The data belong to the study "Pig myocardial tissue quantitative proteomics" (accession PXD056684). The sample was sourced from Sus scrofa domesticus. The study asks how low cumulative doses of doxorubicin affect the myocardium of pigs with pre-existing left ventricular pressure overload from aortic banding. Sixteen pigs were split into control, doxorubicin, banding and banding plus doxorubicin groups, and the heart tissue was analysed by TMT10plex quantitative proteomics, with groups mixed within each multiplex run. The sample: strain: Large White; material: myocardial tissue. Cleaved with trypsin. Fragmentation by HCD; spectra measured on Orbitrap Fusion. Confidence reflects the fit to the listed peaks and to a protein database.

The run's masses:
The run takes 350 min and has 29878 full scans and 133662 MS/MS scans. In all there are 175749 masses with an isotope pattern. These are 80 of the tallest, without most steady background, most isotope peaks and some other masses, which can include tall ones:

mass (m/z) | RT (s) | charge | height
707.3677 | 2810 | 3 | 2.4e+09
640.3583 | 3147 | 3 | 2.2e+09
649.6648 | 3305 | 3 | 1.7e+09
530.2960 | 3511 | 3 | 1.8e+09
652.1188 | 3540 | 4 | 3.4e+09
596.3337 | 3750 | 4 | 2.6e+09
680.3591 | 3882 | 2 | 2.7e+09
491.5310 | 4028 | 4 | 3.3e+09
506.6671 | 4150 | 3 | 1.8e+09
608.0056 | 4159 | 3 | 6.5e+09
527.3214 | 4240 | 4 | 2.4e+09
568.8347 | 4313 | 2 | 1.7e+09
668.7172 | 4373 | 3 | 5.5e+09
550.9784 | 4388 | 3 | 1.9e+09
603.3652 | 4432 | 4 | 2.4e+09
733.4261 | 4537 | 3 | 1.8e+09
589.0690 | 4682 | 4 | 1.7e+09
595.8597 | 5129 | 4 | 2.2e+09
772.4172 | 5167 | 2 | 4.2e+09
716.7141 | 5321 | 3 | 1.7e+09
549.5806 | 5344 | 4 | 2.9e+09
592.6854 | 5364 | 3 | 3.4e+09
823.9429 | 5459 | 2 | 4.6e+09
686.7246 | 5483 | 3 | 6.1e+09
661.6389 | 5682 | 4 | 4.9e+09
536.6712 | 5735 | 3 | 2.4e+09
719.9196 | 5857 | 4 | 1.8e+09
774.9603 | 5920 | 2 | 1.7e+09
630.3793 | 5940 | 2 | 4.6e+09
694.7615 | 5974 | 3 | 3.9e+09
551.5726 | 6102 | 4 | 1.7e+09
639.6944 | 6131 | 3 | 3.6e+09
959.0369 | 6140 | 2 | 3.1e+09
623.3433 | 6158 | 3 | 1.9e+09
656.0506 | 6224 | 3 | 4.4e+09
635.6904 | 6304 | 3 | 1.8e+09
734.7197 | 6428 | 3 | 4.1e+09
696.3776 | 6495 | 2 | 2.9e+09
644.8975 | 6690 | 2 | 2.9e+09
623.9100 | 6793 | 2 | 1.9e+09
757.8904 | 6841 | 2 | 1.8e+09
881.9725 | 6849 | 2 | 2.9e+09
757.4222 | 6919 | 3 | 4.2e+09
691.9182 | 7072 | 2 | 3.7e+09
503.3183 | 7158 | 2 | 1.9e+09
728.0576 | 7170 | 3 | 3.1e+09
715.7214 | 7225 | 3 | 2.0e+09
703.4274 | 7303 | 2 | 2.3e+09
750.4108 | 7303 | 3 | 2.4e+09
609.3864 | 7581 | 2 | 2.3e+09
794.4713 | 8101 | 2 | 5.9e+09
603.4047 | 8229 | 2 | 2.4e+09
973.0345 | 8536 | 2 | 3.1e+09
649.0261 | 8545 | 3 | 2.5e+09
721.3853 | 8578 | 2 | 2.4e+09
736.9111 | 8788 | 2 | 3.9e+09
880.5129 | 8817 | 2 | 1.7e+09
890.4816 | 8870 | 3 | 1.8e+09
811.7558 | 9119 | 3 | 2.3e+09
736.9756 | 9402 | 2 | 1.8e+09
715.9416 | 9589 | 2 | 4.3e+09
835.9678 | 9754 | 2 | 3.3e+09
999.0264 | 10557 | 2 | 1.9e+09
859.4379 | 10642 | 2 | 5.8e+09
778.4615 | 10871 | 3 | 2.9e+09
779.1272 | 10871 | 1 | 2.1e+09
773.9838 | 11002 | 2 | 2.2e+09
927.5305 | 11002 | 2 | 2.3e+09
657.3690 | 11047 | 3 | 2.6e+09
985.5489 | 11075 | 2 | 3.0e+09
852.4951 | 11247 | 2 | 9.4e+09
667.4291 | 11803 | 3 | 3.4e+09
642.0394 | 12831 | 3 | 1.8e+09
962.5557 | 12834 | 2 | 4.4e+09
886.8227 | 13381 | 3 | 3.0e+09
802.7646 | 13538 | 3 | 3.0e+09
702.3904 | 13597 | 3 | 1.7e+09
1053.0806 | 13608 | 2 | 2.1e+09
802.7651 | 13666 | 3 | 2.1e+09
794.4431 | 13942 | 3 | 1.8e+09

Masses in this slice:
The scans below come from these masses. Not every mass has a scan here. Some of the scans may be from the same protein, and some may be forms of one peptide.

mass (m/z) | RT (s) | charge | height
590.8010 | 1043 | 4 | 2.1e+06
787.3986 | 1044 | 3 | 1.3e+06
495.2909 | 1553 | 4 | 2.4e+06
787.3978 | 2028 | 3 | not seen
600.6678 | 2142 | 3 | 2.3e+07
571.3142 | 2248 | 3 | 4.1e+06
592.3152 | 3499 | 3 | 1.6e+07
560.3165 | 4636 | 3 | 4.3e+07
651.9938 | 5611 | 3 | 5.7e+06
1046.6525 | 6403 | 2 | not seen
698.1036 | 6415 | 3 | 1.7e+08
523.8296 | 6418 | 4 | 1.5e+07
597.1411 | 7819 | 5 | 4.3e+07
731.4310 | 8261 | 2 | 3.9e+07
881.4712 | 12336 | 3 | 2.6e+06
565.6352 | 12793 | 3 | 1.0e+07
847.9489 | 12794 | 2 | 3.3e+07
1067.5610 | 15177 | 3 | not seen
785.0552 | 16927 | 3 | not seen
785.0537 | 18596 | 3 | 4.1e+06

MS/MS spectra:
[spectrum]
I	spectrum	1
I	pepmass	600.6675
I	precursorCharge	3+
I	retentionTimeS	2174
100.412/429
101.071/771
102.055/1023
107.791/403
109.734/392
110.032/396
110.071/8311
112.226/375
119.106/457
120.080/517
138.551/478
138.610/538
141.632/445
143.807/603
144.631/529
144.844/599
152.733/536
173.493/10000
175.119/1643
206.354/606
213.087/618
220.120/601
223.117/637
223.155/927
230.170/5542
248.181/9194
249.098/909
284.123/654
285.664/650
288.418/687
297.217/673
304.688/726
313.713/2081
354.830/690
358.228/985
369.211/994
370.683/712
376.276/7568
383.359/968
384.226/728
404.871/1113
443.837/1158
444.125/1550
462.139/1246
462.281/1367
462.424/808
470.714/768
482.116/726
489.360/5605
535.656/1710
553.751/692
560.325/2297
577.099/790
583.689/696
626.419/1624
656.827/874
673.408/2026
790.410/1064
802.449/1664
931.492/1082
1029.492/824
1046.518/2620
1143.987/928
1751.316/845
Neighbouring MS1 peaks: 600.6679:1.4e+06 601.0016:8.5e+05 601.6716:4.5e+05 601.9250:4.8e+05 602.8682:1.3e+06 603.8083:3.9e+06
Possible identities:
- (+229.16)-QTTIEEDQHIK(+229.16) (prob. 99%)
Assignments:
| m/z | ion |
|---|---|
| 110.071 | immonium H |
| 376.276 | y1 |
| 489.360 | y2 |
| 230.170 | whole tag |
| 1046.518 | b7 |
| 560.325 | b3 |
| 313.713 | y3^2+ |
| 673.408 | b4 |
| 802.449 | b5 |
| 626.419 | y3 |
| 931.492 | b6 |
| 102.055 | immonium E |
| 358.228 | b1 |
| 1029.492 | b7-NH3 |
| 101.071 | immonium Q |

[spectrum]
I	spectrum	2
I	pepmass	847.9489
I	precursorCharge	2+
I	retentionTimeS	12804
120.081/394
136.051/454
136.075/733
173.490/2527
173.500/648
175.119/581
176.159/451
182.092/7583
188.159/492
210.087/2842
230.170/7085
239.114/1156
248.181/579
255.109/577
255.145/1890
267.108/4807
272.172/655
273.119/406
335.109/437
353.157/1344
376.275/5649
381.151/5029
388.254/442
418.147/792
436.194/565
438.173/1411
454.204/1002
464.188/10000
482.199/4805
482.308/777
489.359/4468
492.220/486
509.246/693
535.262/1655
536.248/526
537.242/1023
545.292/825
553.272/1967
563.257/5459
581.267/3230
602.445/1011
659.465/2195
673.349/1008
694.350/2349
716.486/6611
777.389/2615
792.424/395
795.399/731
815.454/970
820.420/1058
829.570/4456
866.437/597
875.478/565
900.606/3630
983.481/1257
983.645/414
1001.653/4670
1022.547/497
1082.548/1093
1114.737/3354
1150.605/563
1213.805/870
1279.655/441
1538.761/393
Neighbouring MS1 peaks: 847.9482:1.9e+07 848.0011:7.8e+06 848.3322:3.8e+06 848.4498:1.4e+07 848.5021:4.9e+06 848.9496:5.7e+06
Possible identities:
- (+229.16)-WEQFYVMPLPR (prob. 90%)
Assignments:
| m/z | ion |
|---|---|
| 230.170 | whole tag |
| 255.145 | y2-NH3 |
| 983.481 | b5 |
| 1082.548 | b6 |
| 820.420 | b4 |
| 673.349 | b3 |
| 545.292 | b2 |
| 482.308 | y4 |
| 136.075 | immonium Y |
| 272.172 | y2 |
| 175.119 | y1 |
| 875.478 | y7 |
| 1150.605 | y9 |
| 1022.547 | y8 |
| 388.254 | a1 |
| 1279.655 | y10 |
| 792.424 | a4 |
| 120.081 | immonium F |

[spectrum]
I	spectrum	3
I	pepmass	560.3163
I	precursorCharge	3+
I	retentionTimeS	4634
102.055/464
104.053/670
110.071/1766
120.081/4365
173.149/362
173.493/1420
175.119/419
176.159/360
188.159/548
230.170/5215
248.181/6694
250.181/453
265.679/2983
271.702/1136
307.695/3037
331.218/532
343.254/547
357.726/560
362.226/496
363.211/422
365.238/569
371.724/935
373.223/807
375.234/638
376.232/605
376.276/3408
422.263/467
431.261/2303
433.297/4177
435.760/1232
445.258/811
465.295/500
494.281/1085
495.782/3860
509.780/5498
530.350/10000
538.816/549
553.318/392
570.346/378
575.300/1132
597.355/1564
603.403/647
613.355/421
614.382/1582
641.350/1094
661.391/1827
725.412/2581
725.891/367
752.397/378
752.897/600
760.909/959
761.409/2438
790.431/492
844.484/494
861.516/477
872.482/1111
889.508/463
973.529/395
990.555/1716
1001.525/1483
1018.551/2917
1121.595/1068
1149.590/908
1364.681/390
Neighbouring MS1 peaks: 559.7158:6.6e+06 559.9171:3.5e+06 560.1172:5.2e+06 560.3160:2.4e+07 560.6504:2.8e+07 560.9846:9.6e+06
Possible identities:
- (+229.16)-IRDQFEMPGK(+229.16) (prob. 99%)
Assignments:
| m/z | ion |
|---|---|
| 530.350 | y3 |
| 509.780 | b6^2+ |
| 230.170 | whole tag |
| 120.081 | immonium F |
| 433.297 | y2 |
| 376.276 | y1 |
| 307.695 | b3^2+ |
| 265.679 | y3^2+ |
| 1018.551 | b6 |
| 725.412 | b4-NH3 |
| 661.391 | y4 |
| 990.555 | a6 |
| 614.382 | b3 |
| 597.355 | b3-NH3 |
| 1001.525 | b6-NH3 |
| 575.300 | b7^2+ |
| 872.482 | b5-NH3 |
| 1121.595 | a7 |
| 371.724 | b4^2+ |
| 1149.590 | b7 |
| 445.258 | b5^2+ |
| 104.053 | immonium M |
| 343.254 | b1 |
| 790.431 | y5 |
| 861.516 | a5 |
| 102.055 | immonium E |
| 889.508 | b5 |
| 250.181 | b2^2+ |
| 363.211 | b4-NH3^2+ |

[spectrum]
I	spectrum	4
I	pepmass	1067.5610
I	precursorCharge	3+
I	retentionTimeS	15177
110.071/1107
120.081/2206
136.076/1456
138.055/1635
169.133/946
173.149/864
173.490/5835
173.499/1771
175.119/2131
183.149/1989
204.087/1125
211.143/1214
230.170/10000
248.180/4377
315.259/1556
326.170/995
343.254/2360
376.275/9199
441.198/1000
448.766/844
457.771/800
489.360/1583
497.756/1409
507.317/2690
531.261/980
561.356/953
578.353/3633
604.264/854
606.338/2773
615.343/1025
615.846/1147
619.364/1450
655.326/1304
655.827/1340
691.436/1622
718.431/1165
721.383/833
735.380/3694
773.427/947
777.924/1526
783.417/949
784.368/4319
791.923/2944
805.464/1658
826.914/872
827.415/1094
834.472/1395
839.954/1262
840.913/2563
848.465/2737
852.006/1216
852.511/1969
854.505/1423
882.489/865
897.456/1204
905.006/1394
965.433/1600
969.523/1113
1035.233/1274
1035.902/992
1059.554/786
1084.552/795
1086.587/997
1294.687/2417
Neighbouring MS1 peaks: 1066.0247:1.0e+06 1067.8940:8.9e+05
Possible identities:
- (+229.16)-RRS(+79.97)LGDISDEELLLPIDDYLAMK(+229.16) (prob. 70%)
- (+229.16)-RRSLGDIS(+79.97)DEELLLPIDDYLAMK(+229.16) (prob. 15%)
These differ only in where the modification sits.
Assignments under the best match:
| m/z | ion |
|---|---|
| 230.170 | whole tag |
| 376.275 | y1 |
| 784.368 | b11^2+ |
| 735.380 | b11-H3PO4^2+ |
| 578.353 | y3 |
| 791.923 | b12-H3PO4^2+ |
| 606.338 | b9-H3PO4^2+ |
| 848.465 | b13-H3PO4^2+ |
| 507.317 | y2 |
| 840.913 | b12^2+ |
| 1294.687 | y9 |
| 183.149 | internal LP-CO |
| 691.436 | y4 |
| 136.076 | immonium Y |
| 854.505 | y5 |
| 497.756 | b6^2+ |
| 905.006 | b14-H3PO4^2+ |
| 655.827 | b9^2+ iso1 |
| 655.326 | b9^2+ |
| 211.143 | internal LP |
| 897.456 | b13^2+ |
| 969.523 | y6 |
| 441.198 | internal PIDD |
| 326.170 | internal PID |
| 604.264 | internal PIDDY |
| 448.766 | b6-H3PO4^2+ |
| 1084.552 | y7 |

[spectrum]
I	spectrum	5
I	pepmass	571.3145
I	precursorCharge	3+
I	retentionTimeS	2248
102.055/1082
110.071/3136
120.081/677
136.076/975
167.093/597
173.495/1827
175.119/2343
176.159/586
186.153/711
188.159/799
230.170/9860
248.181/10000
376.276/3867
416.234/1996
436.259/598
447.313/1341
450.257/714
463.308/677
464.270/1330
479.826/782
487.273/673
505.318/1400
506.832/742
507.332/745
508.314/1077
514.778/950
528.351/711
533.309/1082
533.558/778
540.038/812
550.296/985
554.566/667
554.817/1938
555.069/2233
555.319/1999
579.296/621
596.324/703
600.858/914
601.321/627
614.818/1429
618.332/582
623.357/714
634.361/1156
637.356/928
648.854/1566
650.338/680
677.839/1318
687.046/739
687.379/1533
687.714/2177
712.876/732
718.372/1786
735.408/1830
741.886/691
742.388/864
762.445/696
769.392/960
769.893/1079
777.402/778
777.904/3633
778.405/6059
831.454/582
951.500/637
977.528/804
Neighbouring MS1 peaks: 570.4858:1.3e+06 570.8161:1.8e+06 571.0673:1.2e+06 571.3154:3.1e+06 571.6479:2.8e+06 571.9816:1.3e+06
Possible identities:
- (+229.16)-GEYRLETEEK(+229.16) (prob. 99%)
Assignments:
| m/z | ion |
|---|---|
| 230.170 | whole tag |
| 376.276 | y1 |
| 416.234 | b2 |
| 718.372 | b4-NH3 |
| 648.854 | y8^2+ |
| 505.318 | y2 |
| 634.361 | y3 |
| 102.055 | immonium E |
| 136.076 | immonium Y |
| 977.528 | b6 |
| 579.296 | b3 |
| 831.454 | b5-NH3 |

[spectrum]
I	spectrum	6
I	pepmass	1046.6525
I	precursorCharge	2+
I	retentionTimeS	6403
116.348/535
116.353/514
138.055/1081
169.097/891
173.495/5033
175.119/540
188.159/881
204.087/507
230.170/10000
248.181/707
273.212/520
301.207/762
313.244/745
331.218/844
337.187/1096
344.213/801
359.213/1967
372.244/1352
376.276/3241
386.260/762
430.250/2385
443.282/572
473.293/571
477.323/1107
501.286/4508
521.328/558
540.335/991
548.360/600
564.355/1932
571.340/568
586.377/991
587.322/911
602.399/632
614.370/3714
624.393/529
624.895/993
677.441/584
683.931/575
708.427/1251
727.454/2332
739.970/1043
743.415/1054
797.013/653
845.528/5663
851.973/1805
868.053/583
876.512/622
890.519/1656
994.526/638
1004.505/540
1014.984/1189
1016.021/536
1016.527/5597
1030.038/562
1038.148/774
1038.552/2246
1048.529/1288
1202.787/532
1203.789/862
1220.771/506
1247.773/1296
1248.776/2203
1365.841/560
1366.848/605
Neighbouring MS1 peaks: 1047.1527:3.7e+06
Possible identities:
- (+229.16)-EAAILYK(+229.16)PAISTK(+229.16) (prob. 99%)
Assignments:
| m/z | ion |
|---|---|
| 230.170 | whole tag |
| 845.528 | y6 |
| 501.286 | b3 |
| 614.370 | b4 |
| 376.276 | y1 |
| 430.250 | b2 |
| 727.454 | b5 |
| 359.213 | b1 |
| 564.355 | y3 |
| 890.519 | b6 |
| 1247.773 | b7 |
| 477.323 | y2 |
| 739.970 | y9^2+ |
| 586.377 | a4 |
| 331.218 | a1 |
| 1038.148 | precursor-NH3^2+ |
| 1366.848 | y8 iso1 |
| 677.441 | y4 |
| 473.293 | a3 |
| 1365.841 | y8 |
| 1202.787 | y7 |
| 624.393 | b7^2+ |

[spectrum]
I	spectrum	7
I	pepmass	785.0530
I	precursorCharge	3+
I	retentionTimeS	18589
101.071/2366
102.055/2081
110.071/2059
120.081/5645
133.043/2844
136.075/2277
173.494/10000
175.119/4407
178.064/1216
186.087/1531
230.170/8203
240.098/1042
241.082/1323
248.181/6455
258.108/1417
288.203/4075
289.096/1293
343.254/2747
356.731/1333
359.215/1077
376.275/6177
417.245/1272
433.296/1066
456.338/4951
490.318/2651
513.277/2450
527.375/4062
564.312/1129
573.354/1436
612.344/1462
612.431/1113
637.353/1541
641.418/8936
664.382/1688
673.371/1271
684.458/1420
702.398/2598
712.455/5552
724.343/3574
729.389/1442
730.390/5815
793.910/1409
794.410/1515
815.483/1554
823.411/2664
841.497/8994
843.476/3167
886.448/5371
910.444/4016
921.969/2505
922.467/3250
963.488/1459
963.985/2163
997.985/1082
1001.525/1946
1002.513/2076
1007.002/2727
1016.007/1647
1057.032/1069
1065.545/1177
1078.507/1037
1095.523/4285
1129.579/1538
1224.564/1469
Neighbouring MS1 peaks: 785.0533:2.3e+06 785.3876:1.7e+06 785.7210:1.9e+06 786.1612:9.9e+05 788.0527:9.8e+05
Possible identities:
- (+229.16)-LLANAEC(+57.02)QEGQSVC(+57.02)FEIR (prob. 99%)
Assignments:
| m/z | ion |
|---|---|
| 841.497 | b6 |
| 641.418 | b4 |
| 230.170 | whole tag |
| 120.081 | immonium F |
| 712.455 | b5 |
| 456.338 | b2 |
| 175.119 | y1 |
| 1095.523 | y9 |
| 288.203 | y2 |
| 527.375 | b3 |
| 910.444 | y7 |
| 724.343 | y5 |
| 133.043 | immonium C(cam) |
| 343.254 | b1 |
| 823.411 | y6 |
| 101.071 | immonium Q |
| 102.055 | immonium E |
| 1001.525 | b7 |
| 1129.579 | b8 |
| 1224.564 | y10 |
| 684.458 | a5 |
| 417.245 | y3 |
| 564.312 | y4 |

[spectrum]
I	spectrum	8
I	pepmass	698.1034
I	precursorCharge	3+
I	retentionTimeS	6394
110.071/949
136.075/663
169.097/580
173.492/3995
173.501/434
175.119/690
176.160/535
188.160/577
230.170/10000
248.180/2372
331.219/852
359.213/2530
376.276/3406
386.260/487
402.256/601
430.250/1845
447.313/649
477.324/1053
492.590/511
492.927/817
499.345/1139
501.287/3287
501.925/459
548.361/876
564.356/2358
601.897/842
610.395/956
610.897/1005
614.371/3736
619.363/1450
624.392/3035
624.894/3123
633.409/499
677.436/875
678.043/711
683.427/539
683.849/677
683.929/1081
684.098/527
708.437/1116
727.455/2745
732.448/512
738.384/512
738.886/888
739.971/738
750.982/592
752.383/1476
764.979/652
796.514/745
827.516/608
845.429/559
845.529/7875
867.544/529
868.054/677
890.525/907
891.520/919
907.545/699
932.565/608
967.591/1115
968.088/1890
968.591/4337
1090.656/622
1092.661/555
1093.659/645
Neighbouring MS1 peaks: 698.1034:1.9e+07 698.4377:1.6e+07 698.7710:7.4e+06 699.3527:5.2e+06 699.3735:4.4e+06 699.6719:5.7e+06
Same neutral mass as scan 6, in a different charge state and at about the same time. Recurring here: that scan's b6, b7^2+, y1, y2, y3, y4, y6 and y9^2+.
Possible identities:
- (+229.16)-EAAILYK(+229.16)PAISTK(+229.16) (prob. 99%)
Assignments:
| m/z | ion |
|---|---|
| 230.170 | whole tag |
| 845.529 | y6 |
| 614.371 | b4 |
| 376.276 | y1 |
| 501.287 | b3 |
| 624.894 | b7^2+ iso1 |
| 624.392 | b7^2+ |
| 727.455 | b5 |
| 359.213 | b1 |
| 564.356 | y3 |
| 430.250 | b2 |
| 708.437 | b9^2+ |
| 477.324 | y2 |
| 890.525 | b6 |
| 677.436 | y4 |
| 331.219 | a1 |
| 601.897 | y7^2+ |
| 796.514 | y10^2+ |
| 739.971 | y9^2+ |
| 136.075 | immonium Y |
| 764.979 | b10^2+ |
| 827.516 | y6-H2O |
| 402.256 | a2 |
| 169.097 | internal PA |
| 683.427 | y8^2+ |
| 867.544 | y12^2+ |

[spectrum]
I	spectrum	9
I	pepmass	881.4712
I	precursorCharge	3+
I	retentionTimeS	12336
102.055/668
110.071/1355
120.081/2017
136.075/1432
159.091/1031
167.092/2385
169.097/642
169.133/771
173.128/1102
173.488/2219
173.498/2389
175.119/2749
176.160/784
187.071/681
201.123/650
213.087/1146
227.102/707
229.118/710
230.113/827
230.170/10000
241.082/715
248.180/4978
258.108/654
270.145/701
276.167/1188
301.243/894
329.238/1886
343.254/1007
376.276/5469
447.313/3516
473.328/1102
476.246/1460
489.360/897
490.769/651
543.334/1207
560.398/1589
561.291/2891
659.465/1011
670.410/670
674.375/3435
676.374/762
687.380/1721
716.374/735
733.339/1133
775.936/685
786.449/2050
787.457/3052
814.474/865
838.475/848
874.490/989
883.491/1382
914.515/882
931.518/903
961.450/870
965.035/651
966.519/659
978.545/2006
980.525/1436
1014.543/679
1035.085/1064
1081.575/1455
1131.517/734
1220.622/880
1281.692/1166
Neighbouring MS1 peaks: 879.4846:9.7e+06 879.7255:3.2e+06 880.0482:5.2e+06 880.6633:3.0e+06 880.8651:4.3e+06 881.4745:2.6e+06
Possible identities:
- (+229.16)-MAEILSGTETVSLTH(+57.02)VAQEALR (prob. 90%)
Assignments:
| m/z | ion |
|---|---|
| 230.170 | whole tag |
| 674.375 | b4 |
| 787.457 | b5 |
| 561.291 | b3 |
| 175.119 | y1 |
| 786.449 | y7 |
| 687.380 | y6 |
| 1081.575 | y9 |
| 980.525 | y8 |
| 110.071 | immonium H |
| 1281.692 | y11 |
| 874.490 | b6 |
| 931.518 | b7 |
| 1014.543 | b8-H2O |
| 102.055 | immonium E |
| 490.769 | y8^2+ |

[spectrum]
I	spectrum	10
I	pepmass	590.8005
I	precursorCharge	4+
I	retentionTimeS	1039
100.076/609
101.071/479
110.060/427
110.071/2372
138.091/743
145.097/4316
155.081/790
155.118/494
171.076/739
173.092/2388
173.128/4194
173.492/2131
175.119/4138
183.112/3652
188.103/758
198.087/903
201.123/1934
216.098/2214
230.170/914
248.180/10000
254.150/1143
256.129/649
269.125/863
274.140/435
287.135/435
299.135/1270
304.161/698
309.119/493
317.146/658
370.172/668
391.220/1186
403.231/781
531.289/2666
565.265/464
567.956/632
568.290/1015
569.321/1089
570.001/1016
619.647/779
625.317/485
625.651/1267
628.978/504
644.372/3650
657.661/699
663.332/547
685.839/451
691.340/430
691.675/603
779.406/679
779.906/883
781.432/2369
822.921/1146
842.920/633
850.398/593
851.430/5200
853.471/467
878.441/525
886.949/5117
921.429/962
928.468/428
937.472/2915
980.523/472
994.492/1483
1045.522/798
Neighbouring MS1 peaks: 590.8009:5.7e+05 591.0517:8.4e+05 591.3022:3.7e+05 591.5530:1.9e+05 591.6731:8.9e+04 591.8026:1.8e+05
Possible identities:
- (+229.16)-VTATNTAGSTSC(+57.02)QAHLQVER (prob. 90%)
Assignments:
| m/z | ion |
|---|---|
| 175.119 | y1 |
| 644.372 | y5 |
| 531.289 | y4 |
| 110.071 | immonium H |
| 781.432 | y6 |
| 216.098 | internal AGS |
| 299.135 | internal TNT-H2O |
| 391.220 | y6^2+ |
| 921.429 | y17-H2O^2+ |
| 230.170 | whole tag |
| 198.087 | internal AGS-H2O |
| 403.231 | y3 |
| 304.161 | y2 |
| 317.146 | internal TNT |
| 256.129 | internal TAT-H2O |
| 850.398 | b15-NH3^2+ |
| 101.071 | immonium Q |
| 980.523 | y8 |
| 274.140 | internal TAT |
| 287.135 | y2-NH3 |

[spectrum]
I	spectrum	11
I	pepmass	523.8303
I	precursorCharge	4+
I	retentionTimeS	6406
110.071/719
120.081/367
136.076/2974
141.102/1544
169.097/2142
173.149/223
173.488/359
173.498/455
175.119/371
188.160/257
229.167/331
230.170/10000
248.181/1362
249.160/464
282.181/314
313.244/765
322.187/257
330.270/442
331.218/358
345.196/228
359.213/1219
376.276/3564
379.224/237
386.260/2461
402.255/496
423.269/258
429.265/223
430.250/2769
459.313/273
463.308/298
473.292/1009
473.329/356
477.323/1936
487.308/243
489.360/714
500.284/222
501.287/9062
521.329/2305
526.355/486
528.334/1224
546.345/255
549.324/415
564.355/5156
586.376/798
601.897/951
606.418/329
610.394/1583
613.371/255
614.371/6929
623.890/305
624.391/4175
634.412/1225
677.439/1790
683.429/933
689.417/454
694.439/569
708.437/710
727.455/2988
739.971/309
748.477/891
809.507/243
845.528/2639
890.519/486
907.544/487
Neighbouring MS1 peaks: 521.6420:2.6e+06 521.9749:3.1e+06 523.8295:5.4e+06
Same neutral mass as scan 6, at another charge and at about the same time. The peaks in common include that scan's b6, b7^2+, y1, y2, y3, y4, y6 and y9^2+.
Possible identities:
- (+229.16)-EAAILYK(+229.16)PAISTK(+229.16) (prob. 99%)
Assignments:
| m/z | ion |
|---|---|
| 230.170 | whole tag |
| 501.287 | b3 |
| 614.371 | b4 |
| 564.355 | y3 |
| 624.391 | b7^2+ |
| 376.276 | y1 |
| 727.455 | b5 |
| 136.076 | immonium Y |
| 430.250 | b2 |
| 845.528 | y6 |
| 521.329 | internal YK(+229.16) |
| 169.097 | internal PA |
| 477.323 | y2 |
| 677.439 | y4 |
| 141.102 | internal PA-CO |
| 634.412 | internal LYK(+229.16) |
| 359.213 | b1 |
| 473.292 | a3 |
| 601.897 | y7^2+ |
| 683.429 | y8^2+ |
| 748.477 | y5 |
| 586.376 | a4 |
| 708.437 | b9^2+ |
| 402.255 | a2 |
| 526.355 | internal K(+229.16)PA |
| 890.519 | b6 |
| 689.417 | internal YK(+229.16)PA |
| 331.218 | a1 |
| 282.181 | internal PAI |
| 739.971 | y9^2+ |
| 459.313 | y2-H2O |
| 423.269 | y6^2+ |
| 546.345 | y3-H2O |

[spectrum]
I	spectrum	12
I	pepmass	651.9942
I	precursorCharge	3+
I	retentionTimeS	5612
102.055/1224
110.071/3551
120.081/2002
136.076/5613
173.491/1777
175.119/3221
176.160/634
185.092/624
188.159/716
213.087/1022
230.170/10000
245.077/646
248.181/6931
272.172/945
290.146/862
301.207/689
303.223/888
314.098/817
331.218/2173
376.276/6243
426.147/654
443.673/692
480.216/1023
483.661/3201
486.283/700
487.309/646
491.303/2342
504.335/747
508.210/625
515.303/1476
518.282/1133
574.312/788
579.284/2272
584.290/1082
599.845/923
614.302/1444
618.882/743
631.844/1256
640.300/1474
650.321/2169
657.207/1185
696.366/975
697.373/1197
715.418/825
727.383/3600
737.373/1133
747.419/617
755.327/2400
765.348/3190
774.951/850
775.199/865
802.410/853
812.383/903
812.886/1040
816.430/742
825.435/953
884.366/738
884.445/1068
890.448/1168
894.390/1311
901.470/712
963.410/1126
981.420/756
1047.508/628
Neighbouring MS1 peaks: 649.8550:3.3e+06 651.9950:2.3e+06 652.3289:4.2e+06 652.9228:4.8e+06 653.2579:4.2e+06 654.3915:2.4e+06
Possible identities:
- (+229.16)-TPSPDYYFYYRPR (prob. 99%)
Assignments:
| m/z | ion |
|---|---|
| 230.170 | whole tag |
| 136.076 | immonium Y |
| 727.383 | b5 |
| 175.119 | y1 |
| 331.218 | b1 |
| 120.081 | immonium F |
| 515.303 | b3 |
| 614.302 | y8^2+ |
| 890.448 | b6 |
| 737.373 | y5-NH3 |
| 884.445 | y6-NH3 |
| 812.886 | y12^2+ iso1 |
| 272.172 | y2 |
| 812.383 | y12^2+ |
| 303.223 | a1 |
| 574.312 | y4-NH3 |
| 901.470 | y6 |
| 487.309 | a3 |
| 1047.508 | y7-NH3 |

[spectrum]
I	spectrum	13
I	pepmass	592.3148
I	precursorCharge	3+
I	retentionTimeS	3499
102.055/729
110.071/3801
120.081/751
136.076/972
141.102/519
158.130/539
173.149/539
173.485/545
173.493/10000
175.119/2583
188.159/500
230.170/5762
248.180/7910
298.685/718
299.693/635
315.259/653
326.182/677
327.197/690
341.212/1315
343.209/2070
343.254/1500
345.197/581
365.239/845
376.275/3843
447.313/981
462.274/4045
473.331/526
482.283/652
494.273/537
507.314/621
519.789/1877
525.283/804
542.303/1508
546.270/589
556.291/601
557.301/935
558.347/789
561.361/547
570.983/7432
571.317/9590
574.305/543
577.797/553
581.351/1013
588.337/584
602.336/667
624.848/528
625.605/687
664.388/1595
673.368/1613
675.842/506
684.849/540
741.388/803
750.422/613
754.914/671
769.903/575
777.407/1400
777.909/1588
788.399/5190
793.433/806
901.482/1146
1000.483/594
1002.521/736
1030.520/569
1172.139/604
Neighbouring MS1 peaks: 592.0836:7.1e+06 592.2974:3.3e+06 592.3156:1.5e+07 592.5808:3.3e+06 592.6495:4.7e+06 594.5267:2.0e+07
Possible identities:
- (+229.16)-LSQDDLEM(+15.99)VRPAR (prob. 99%)
Assignments:
| m/z | ion |
|---|---|
| 571.317 | precursor-CH4SO^3+ iso1 |
| 570.983 | precursor-CH4SO^3+ |
| 230.170 | whole tag |
| 788.399 | b5 |
| 462.274 | y8-CH4SO^2+ |
| 175.119 | y1 |
| 343.209 | y3 |
| 673.368 | b4 |
| 343.254 | b1 |
| 901.482 | b6 |
| 581.351 | y5-NH3 |
| 558.347 | b3 |
| 102.055 | immonium E |
| 326.182 | y3-NH3 |
| 315.259 | a1 |
| 482.283 | y4-NH3 |
| 299.693 | y5^2+ |
| 1030.520 | b7 |
| 494.273 | y8^2+ |

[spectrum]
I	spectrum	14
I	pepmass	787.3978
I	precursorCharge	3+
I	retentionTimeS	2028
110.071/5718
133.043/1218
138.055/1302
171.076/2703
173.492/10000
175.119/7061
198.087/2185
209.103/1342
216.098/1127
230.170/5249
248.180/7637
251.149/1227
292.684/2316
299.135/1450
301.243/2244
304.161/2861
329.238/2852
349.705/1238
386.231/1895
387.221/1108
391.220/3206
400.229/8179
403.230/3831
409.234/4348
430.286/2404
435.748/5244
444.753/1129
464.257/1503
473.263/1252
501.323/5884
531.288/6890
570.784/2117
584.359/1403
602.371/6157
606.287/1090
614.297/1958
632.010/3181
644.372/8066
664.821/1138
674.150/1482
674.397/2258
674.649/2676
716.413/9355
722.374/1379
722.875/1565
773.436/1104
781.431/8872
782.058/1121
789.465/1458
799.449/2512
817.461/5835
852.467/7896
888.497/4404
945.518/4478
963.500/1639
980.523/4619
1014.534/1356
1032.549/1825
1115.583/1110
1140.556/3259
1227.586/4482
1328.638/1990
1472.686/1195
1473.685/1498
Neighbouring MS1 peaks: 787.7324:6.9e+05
Same neutral mass as scan 10, in a different charge state, but 16 min later. Shared peaks include that scan's y1, y2, y3, y4, y5, y6, y6^2+ and y8.
Possible identities:
- (+229.16)-VTATNTAGSTSC(+57.02)QAHLQVER (prob. 99%)
Assignments:
| m/z | ion |
|---|---|
| 716.413 | b5 |
| 781.431 | y6 |
| 644.372 | y5 |
| 852.467 | y7 |
| 175.119 | y1 |
| 531.288 | y4 |
| 602.371 | b4 |
| 501.323 | b3 |
| 817.461 | b6 |
| 110.071 | immonium H |
| 230.170 | whole tag |
| 980.523 | y8 |
| 1227.586 | y10 |
| 945.518 | b8 |
| 888.497 | b7 |
| 403.230 | y3 |
| 1140.556 | y9 |
| 391.220 | y6^2+ |
| 304.161 | y2 |
| 329.238 | b1 |
| 799.449 | b6-H2O |
| 430.286 | b2 |
| 301.243 | a1 |
| 198.087 | internal TN-H2O |
| 570.784 | y9^2+ |
| 1328.638 | y11 |
| 614.297 | y10^2+ |
| 1032.549 | b9 |
| 963.500 | y8-NH3 |
| 1473.685 | y13 iso1 |
| 789.465 | a6 |
| 584.359 | b4-H2O |
| 1014.534 | b9-H2O |
| 209.103 | internal AH |
| 251.149 | internal HL |
| 133.043 | immonium C(cam) |
| 1472.686 | y13 |
| 664.821 | y11^2+ |
| 216.098 | internal TN |
| 1115.583 | b10-H2O |

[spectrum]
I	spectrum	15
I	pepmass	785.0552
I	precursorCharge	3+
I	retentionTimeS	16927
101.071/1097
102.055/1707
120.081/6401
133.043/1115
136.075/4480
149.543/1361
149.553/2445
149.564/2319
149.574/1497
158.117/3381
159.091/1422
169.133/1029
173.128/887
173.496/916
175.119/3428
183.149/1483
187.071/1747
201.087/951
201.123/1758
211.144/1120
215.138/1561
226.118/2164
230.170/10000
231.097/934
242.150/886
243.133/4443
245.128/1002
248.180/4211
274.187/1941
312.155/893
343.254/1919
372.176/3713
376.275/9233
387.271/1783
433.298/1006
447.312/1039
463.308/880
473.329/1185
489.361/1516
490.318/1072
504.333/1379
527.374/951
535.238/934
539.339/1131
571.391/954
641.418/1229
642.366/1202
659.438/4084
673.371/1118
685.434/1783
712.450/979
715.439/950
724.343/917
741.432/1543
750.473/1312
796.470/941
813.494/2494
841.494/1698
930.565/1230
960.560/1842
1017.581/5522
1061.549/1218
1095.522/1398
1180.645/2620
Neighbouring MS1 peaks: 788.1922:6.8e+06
Same precursor as scan 7, but 28 min earlier. Shared peaks include scan 7's b1, b3, b4, b5, b6, y1, y5 and y9.
Possible identities:
- (+229.16)-LLANAEC(+57.02)QEGQSVC(+57.02)FEIR (prob. 90%)
Assignments:
| m/z | ion |
|---|---|
| 230.170 | whole tag |
| 120.081 | immonium F |
| 175.119 | y1 |
| 343.254 | b1 |
| 102.055 | immonium E |
| 841.494 | b6 |
| 1095.522 | y9 |
| 641.418 | b4 |
| 133.043 | immonium C(cam) |
| 101.071 | immonium Q |
| 712.450 | b5 |
| 527.374 | b3 |
| 724.343 | y5 |

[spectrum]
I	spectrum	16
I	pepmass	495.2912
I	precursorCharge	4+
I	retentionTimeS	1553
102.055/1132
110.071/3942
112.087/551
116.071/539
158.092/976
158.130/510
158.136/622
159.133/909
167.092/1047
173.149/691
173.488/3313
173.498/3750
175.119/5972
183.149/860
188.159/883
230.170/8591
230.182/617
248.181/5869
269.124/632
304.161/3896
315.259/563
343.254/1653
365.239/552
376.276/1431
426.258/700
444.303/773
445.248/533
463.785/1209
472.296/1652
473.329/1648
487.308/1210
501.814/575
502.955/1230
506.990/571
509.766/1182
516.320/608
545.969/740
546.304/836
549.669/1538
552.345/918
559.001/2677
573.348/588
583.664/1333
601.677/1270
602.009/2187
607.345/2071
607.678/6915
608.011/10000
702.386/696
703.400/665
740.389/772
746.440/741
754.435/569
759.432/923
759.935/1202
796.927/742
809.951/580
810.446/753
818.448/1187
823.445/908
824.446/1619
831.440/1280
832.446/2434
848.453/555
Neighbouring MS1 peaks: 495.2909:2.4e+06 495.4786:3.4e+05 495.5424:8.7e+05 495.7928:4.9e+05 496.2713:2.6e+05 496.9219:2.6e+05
Possible identities:
- (+229.16)-LETEEK(+229.16)K(+229.16)EER (prob. 99%)
Assignments:
| m/z | ion |
|---|---|
| 230.170 | whole tag |
| 175.119 | y1 |
| 304.161 | y2 |
| 559.001 | b8^3+ |
| 602.009 | b9^3+ |
| 343.254 | b1 |
| 472.296 | b2 |
| 502.955 | y8^3+ |
| 818.448 | y9^2+ |
| 102.055 | immonium E |
| 158.092 | y1-NH3 |
| 546.304 | y9^3+ iso1 |
| 444.303 | a2 |
| 545.969 | y9^3+ |
| 426.258 | y6^3+ |
| 702.386 | b4 |
| 703.400 | y7^2+ |
| 573.348 | b3 |
| 315.259 | a1 |
| 112.087 | immonium R-NH3 |

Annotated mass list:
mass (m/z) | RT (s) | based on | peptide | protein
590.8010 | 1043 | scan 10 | (+229.16)-VTATNTAGSTSC(+57.02)QAHLQVER | Titin (A0A8D1CN76)
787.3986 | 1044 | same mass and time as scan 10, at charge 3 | (+229.16)-VTATNTAGSTSC(+57.02)QAHLQVER | Titin (A0A8D1CN76)
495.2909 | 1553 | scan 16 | (+229.16)-LETEEK(+229.16)K(+229.16)EER | Titin (A0A8D1CN76)
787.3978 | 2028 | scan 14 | (+229.16)-VTATNTAGSTSC(+57.02)QAHLQVER | Titin (A0A8D1CN76)
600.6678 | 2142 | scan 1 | (+229.16)-QTTIEEDQHIK(+229.16) | Titin (A0A8D1CN76)
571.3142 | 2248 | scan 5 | (+229.16)-GEYRLETEEK(+229.16) | Titin (A0A8D1CN76)
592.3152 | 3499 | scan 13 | (+229.16)-LSQDDLEM(+15.99)VRPAR | Titin (A0A8D1CN76)
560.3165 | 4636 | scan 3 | (+229.16)-IRDQFEMPGK(+229.16) | Titin (A0A8D1CN76)
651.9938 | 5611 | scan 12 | (+229.16)-TPSPDYYFYYRPR | Titin (A0A8D1CN76)
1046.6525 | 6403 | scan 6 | (+229.16)-EAAILYK(+229.16)PAISTK(+229.16) | Titin (A0A8D1CN76)
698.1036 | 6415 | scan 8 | (+229.16)-EAAILYK(+229.16)PAISTK(+229.16) | Titin (A0A8D1CN76)
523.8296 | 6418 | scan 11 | (+229.16)-EAAILYK(+229.16)PAISTK(+229.16) | Titin (A0A8D1CN76)
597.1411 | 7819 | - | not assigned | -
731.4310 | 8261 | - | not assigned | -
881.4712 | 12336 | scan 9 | (+229.16)-MAEILSGTETVSLTH(+57.02)VAQEALR | Titin (A0A8D1CN76)
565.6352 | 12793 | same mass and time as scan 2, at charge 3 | (+229.16)-WEQFYVMPLPR | Titin (A0A8D1CN76)
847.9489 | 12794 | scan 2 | (+229.16)-WEQFYVMPLPR | Titin (A0A8D1CN76)
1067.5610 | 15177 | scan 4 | (+229.16)-RRS(+79.97)LGDISDEELLLPIDDYLAMK(+229.16) (site uncertain) | Titin (A0A8D1CN76)
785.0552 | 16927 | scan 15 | (+229.16)-LLANAEC(+57.02)QEGQSVC(+57.02)FEIR | Titin (A0A8D1CN76)
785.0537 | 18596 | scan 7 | (+229.16)-LLANAEC(+57.02)QEGQSVC(+57.02)FEIR | Titin (A0A8D1CN76)

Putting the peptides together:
- Scans 1, 2, 3, 4, 5, 6, 7, 8, 9, 10, 11, 12, 13, 14, 15 and 16: 12 peptides of Titin (A0A8D1CN76). These scans cover residues 25397-25414, 25465-25484, 25512-25546, 25550-25563, 25579-25589, 25603-25612, 25629-25639, 25653-25665 and 25668-25703 of its 27023 residues.